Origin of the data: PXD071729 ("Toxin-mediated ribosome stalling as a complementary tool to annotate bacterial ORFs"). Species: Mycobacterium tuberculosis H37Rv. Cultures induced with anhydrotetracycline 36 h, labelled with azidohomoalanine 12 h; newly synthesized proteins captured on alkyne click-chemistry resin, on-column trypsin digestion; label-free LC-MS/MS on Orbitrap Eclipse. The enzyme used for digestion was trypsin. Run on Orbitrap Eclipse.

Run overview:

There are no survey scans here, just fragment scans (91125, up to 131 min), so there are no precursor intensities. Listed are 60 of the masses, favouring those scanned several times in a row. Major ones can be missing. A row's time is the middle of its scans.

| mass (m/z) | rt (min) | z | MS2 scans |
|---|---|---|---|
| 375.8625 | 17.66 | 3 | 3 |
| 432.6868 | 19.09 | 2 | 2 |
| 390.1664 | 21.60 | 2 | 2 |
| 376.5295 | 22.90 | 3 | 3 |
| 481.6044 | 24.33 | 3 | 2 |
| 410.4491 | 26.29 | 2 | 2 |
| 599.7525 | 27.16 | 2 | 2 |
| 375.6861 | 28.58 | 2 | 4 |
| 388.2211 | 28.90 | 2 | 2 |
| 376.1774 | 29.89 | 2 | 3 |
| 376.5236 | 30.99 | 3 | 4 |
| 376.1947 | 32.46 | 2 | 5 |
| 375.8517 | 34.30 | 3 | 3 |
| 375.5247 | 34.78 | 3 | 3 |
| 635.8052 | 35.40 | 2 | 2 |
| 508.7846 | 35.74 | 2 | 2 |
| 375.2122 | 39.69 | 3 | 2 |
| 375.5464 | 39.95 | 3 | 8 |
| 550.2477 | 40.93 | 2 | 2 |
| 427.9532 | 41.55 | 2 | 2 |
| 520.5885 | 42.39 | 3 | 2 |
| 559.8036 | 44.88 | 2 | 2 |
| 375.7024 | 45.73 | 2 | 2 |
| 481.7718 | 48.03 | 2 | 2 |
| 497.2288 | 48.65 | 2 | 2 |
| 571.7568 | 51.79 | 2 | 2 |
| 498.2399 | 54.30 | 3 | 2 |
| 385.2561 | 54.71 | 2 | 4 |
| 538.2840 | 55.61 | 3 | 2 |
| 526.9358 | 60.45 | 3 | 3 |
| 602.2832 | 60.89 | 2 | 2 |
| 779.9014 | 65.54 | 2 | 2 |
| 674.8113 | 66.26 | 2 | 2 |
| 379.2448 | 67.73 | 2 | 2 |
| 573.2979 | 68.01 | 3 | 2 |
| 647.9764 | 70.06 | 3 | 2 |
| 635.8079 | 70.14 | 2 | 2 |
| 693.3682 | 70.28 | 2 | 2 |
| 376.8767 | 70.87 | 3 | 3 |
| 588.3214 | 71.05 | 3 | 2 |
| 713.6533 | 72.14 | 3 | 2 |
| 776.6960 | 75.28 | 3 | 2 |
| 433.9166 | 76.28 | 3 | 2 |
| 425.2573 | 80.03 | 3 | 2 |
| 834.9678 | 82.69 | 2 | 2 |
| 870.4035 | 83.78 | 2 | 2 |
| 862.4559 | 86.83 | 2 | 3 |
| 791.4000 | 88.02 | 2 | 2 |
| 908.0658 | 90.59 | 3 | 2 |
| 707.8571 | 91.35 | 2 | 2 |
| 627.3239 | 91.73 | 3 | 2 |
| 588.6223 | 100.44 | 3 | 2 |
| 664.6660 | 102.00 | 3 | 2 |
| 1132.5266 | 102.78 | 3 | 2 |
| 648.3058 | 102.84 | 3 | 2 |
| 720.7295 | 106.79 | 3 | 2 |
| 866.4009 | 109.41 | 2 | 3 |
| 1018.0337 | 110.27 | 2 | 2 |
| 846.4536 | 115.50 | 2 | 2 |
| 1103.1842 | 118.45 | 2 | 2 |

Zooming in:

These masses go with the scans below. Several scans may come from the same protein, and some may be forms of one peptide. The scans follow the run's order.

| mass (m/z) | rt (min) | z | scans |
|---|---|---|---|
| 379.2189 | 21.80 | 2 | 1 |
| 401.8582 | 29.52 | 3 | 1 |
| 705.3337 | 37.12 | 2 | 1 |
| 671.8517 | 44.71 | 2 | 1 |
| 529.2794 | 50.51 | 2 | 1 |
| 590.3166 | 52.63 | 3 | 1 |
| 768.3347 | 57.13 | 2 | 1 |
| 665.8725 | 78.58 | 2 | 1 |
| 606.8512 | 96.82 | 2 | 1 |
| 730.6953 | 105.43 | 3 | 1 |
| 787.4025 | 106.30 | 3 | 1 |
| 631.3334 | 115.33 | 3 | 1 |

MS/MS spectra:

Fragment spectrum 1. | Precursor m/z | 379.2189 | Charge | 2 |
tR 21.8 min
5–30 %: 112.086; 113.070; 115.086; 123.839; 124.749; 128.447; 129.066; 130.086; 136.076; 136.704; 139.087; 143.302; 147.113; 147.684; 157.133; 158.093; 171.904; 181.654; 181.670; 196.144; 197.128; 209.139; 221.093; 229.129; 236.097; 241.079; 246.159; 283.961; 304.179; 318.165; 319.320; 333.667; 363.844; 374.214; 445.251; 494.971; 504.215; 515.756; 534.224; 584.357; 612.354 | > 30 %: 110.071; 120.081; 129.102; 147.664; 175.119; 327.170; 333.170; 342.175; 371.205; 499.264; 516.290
Ranking: {"QIAAGAAR": "probable, 90%"}
Source protein: Uncharacterized protein Rv1278 (Rv1278, P9WM41)
Identified fragments: 175.119 = y1, 499.264 = y6-17, 516.290 = y6, 445.251 = y5, 158.093 = y1-17, 246.159 = y2, 374.214 = y4, 229.129 = y2-17, 112.086 = immonium R-17

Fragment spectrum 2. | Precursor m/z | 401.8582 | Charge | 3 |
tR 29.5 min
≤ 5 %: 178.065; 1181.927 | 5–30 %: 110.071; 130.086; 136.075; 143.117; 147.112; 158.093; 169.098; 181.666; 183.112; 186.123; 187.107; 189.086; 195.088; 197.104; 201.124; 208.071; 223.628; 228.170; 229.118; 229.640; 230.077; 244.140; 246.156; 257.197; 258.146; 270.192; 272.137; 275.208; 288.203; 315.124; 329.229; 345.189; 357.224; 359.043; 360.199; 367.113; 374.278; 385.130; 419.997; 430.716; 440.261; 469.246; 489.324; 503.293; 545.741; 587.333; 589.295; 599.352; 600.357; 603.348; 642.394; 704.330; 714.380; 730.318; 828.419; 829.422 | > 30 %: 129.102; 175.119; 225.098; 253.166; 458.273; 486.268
Ranking: {"IDDIEGDRDR": "probable, 90%"}
Source protein: Uncharacterized protein Rv1278 (Rv1278, P9WM41)
Identified fragments: 175.119 = y1, 201.124 = a2, 430.716 = y7^2+, 223.628 = y3^2+, 158.093 = y1-17, 272.137 = y2-18, 730.318 = y6-17, 229.118 = b2, 545.741 = y9^2+
Another precursor seems to contribute: LRSEIDNVKK [z=3] - 147.112 = y1, 270.192 = b2, 275.208 = y2, 357.224 = b3, 374.278 = y3, 486.268 = b4, 599.352 = b5, 603.348 = y5, 714.380 = b6, 828.419 = b7

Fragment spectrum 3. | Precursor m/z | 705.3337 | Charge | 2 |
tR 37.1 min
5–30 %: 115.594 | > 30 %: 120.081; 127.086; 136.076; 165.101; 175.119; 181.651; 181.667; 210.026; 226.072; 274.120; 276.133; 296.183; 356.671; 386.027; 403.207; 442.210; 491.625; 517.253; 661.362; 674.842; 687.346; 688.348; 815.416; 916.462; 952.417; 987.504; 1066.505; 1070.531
Ranking: {"FQM(+15.99)ATGQLNNNR": "secure, 99%"}
Source protein: Large ribosomal subunit protein uL29 (rpmC, P9WHA7)
Identified fragments: 815.416 = y7, 175.119 = y1, 987.504 = y9, 916.462 = y8, 276.133 = b2, 517.253 = y4, 403.207 = y3, 120.081 = immonium F

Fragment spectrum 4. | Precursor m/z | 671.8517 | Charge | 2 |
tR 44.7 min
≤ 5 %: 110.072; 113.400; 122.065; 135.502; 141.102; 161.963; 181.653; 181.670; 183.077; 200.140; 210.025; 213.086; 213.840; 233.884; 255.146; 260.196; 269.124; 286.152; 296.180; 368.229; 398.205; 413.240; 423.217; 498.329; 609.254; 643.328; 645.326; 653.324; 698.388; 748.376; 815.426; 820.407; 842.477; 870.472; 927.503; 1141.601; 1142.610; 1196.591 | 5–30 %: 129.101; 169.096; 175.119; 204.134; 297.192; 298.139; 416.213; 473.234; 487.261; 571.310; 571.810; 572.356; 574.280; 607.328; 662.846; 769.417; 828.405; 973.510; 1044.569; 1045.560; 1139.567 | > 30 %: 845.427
Ranking: {"ERELGLATGPDGK": "secure, 99%"}
Source protein: Large ribosomal subunit protein uL29 (rpmC, P9WHA7)
Identified fragments: 129.101 = y1-18, 662.846 = prec-18^2+, 204.134 = y2, 1139.567 = b11, 769.417 = b7, 607.328 = y12^2+, 416.213 = y4, 473.234 = y5, 574.280 = y6, 698.388 = b6, 815.426 = y9, 398.205 = y4-18, 1196.591 = b12, 927.503 = b9, 842.477 = a8, 870.472 = b8, 413.240 = ELGL internal, 286.152 = b2, 645.326 = y7, 269.124 = b2-17

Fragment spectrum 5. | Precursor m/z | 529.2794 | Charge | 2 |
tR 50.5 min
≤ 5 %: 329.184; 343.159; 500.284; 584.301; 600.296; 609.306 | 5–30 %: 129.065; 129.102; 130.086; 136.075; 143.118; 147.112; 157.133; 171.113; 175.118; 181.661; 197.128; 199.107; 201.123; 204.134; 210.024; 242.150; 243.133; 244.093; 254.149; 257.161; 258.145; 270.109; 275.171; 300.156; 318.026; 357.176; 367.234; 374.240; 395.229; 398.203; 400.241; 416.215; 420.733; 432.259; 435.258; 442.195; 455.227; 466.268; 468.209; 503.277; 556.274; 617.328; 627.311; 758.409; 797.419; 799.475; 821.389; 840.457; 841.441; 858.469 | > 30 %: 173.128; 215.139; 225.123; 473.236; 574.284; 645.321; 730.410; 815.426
Compared with scan 4, this peptide measures about 285.14 Da lighter. The peaks in common include scan 4's y2, y4, y5, y6, y7 and y9.
Ranking: {"ELGLATGPDGK": "secure, 99%"}
Source protein: Large ribosomal subunit protein uL29 (rpmC, P9WHA7)
Identified fragments: 645.321 = y7, 815.426 = y9, 215.139 = a2, 574.284 = y6, 473.236 = y5, 225.123 = b2-18, 204.134 = y2, 416.215 = y4, 395.229 = b4-18, 143.118 = LG-28 internal, 627.311 = y7-18, 129.102 = y1-18, 243.133 = b2, 147.112 = y1, 300.156 = b3, 455.227 = y5-18, 242.150 = GLA internal, 556.274 = y6-18, 758.409 = y8, 270.109 = GPD internal, 797.419 = y9-18, 466.268 = b5-18, 398.203 = y4-18, 130.086 = y1-17, 171.113 = LG internal
Another precursor seems to contribute: SLQLNEVQK [z=2] - 201.123 = b2, 275.171 = y2, 329.184 = b3, 374.240 = y3, 617.328 = y5, 730.410 = y6, 858.469 = y7

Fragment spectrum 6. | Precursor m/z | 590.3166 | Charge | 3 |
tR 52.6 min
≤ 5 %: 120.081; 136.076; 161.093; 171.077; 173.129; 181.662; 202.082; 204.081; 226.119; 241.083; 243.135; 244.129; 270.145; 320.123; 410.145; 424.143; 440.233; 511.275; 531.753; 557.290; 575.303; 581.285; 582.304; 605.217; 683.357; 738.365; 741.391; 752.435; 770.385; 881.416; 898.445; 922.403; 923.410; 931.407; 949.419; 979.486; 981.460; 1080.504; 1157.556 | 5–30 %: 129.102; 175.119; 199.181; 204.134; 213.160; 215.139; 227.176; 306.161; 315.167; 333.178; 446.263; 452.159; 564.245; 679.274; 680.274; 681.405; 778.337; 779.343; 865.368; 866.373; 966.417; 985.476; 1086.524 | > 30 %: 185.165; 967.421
Ranking: {"LIATAAAATSGASTAAHAGR": "probable, 90%"}
Source protein: Uncharacterized protein Rv1278 (Rv1278, P9WM41)
Identified fragments: 199.181 = a2, 985.476 = y11, 175.119 = y1, 227.176 = b2, 333.178 = y7-18^2+, 1086.524 = y12, 1157.556 = y13, 898.445 = y10, 881.416 = y10-17, 770.385 = y8, 683.357 = y7, 511.275 = y5, 440.233 = y4, 582.304 = y6

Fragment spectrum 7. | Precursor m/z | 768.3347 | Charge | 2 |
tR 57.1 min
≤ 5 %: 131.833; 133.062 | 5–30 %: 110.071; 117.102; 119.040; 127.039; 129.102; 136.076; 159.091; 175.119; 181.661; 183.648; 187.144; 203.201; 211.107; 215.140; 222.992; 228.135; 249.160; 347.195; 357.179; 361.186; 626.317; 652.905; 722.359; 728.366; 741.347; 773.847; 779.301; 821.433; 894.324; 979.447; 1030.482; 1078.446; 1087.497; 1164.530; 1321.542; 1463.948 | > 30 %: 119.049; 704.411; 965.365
Ranking: {"TLDQLADC(+57.02)EEADR": "secure, 99%"}
Source protein: Uncharacterized protein Rv1278 (Rv1278, P9WM41)
Identified fragments: 965.365 = y8, 187.144 = a2, 894.324 = y7, 175.119 = y1, 1078.446 = y9, 779.301 = y6, 215.140 = b2, 1321.542 = y11, 361.186 = y3, 357.179 = LDQ internal

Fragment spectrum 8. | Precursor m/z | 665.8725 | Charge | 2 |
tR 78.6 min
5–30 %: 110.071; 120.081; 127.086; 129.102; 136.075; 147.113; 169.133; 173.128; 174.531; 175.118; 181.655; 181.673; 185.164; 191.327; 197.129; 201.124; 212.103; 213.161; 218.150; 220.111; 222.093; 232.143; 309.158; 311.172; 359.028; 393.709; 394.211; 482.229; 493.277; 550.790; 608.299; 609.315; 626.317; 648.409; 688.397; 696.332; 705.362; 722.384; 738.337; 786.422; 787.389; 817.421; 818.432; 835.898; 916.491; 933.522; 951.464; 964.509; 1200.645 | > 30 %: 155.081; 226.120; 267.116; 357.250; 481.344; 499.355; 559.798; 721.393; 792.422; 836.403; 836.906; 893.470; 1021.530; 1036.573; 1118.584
Ranking: {"IVPGATALDFQAK": "secure, 99%"}
Source protein: Uncharacterized protein Rv1278 (Rv1278, P9WM41)
Identified fragments: 559.798 = y11^2+, 226.120 = PGA internal, 1118.584 = y11, 1021.530 = y10, 792.422 = y7, 721.393 = y6, 893.470 = y8, 120.081 = immonium F, 185.164 = a2, 129.102 = y1-18, 608.299 = y5, 493.277 = y4, 964.509 = y9, 147.113 = y1, 213.161 = b2, 201.124 = y2-17, 550.790 = y11-18^2+, 218.150 = y2

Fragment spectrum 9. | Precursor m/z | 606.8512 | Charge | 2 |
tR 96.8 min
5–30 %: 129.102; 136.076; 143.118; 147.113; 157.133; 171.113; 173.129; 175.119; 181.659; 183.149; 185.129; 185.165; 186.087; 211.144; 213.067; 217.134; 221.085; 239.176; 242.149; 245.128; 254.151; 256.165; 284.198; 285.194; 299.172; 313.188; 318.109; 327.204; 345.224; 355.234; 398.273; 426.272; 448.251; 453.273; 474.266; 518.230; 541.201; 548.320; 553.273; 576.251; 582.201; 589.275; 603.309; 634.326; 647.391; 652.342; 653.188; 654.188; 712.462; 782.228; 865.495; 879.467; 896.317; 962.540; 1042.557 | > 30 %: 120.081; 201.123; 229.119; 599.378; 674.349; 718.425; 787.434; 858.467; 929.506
Ranking: {"GLIAAIAEEGLR": "secure, 99%"}
Source protein: Possible transcriptional regulatory protein (Probably TetR-family) (Rv0653c, P96941)
Identified fragments: 929.506 = y9, 858.467 = y8, 674.349 = y6, 787.434 = y7, 284.198 = b3, 175.119 = y1, 143.118 = a2, 603.309 = y5, 426.272 = b5, 171.113 = b2, 345.224 = y3, 355.234 = b4, 474.266 = y4, 256.165 = IAA internal, 327.204 = AAIA internal

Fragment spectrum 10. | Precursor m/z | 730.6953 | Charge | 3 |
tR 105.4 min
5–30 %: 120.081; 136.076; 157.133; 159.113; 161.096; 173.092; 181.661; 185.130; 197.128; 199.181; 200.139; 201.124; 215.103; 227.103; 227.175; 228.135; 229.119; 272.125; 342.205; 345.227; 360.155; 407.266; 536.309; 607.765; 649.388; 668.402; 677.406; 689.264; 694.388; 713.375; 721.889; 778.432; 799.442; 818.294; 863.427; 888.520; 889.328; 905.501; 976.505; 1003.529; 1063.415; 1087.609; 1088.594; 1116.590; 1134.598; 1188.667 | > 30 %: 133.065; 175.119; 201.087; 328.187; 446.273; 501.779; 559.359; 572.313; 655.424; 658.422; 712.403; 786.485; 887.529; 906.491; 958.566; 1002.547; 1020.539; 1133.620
Ranking: {"AEAEAC(+57.02)DAALTEATQVLTAVR": "secure, 99%"}
Source protein: Uncharacterized protein Rv1278 (Rv1278, P9WM41)
Identified fragments: 559.359 = y5, 887.529 = y8, 658.422 = y6, 446.273 = y4, 958.566 = y9, 201.087 = b2, 786.485 = y7, 175.119 = y1, 345.227 = y3, 173.092 = a2, 1188.667 = y11, 272.125 = b3, 1087.609 = y10, 818.294 = b8, 889.328 = b9
Another precursor seems to contribute: VDLLNQEIEFLK [z=2] - 215.103 = b2, 328.187 = b3, 407.266 = y3, 536.309 = y4, 649.388 = y5, 778.432 = y6, 906.491 = y7, 1020.539 = y8, 1133.620 = y9

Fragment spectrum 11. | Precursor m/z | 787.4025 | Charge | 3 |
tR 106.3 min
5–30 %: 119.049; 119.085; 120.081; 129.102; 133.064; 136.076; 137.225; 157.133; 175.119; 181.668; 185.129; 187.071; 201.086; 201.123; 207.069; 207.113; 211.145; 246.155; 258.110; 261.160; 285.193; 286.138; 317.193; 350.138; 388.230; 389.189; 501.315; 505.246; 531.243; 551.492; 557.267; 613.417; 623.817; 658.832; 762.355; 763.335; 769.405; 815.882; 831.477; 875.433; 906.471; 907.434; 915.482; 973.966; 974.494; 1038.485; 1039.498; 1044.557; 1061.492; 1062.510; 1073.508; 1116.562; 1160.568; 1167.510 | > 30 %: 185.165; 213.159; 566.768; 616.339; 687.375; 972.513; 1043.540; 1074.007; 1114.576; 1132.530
Ranking: {"YAAAQQELADALAAGEVADLAAAR via the M+1 peak": "secure, 99%"}
Source protein: Uncharacterized protein Rv1278 (Rv1278, P9WM41)
Identified fragments: 972.513 = y10, 687.375 = y7, 1043.540 = y11, 1132.530 = b11, 1114.576 = y12, 616.339 = y6, 501.315 = y5, 875.433 = b8, 915.482 = y9, 175.119 = y1, 136.076 = immonium Y, 1061.492 = b10, 769.405 = y8-17, 762.355 = b7, 258.110 = QE internal, 505.246 = b5, 317.193 = y3, 187.071 = AD internal, 286.138 = GEV internal, 388.230 = y4, 185.129 = LA internal, 246.155 = y2, 157.133 = LA-28 internal, 207.113 = a2

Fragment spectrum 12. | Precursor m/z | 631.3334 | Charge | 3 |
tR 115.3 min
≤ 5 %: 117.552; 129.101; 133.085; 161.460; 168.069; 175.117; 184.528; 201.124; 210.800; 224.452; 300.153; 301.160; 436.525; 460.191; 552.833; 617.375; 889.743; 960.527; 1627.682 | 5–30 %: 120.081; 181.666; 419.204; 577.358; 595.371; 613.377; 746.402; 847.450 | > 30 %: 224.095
Ranking: {"VC(+57.02)AELSAVTLTEELLSR via the M+1 peak": "probable, 90%"}
Source protein: Uncharacterized protein Rv1278 (Rv1278, P9WM41)
Identified fragments: 847.450 = y7, 746.402 = y6, 960.527 = y8, 175.117 = y1, 460.191 = b4

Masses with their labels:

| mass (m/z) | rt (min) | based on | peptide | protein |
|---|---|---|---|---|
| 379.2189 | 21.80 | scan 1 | QIAAGAAR | Rv1278 |
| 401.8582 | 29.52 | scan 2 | IDDIEGDRDR | Rv1278 |
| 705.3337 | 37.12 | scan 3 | FQM(+15.99)ATGQLNNNR | rpmC |
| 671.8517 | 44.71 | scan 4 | ERELGLATGPDGK | rpmC |
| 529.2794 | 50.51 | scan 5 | ELGLATGPDGK | rpmC |
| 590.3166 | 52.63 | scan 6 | LIATAAAATSGASTAAHAGR | Rv1278 |
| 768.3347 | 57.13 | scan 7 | TLDQLADC(+57.02)EEADR | Rv1278 |
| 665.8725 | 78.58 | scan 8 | IVPGATALDFQAK | Rv1278 |
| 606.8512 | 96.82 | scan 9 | GLIAAIAEEGLR | Possible transcriptional regulatory protein (Probably TetR-family) (P96941) |
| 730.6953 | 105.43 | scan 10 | AEAEAC(+57.02)DAALTEATQVLTAVR | Rv1278 |
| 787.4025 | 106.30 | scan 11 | YAAAQQELADALAAGEVADLAAAR via the M+1 peak | Rv1278 |
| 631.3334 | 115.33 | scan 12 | VC(+57.02)AELSAVTLTEELLSR via the M+1 peak | Rv1278 |

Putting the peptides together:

- Scans 1, 2, 6, 7, 8, 10, 11 and 12: 8 peptides of Uncharacterized protein Rv1278 (Rv1278, P9WM41). These scans cover residues 269-288, 321-341, 350-362, 370-396, 463-499 and 579-586 of its 875 residues.
- Scans 3, 4 and 5: 3 peptides of Large ribosomal subunit protein uL29 (rpmC, P9WHA7). These scans cover residues 34-45 and 63-75 of its 77 residues.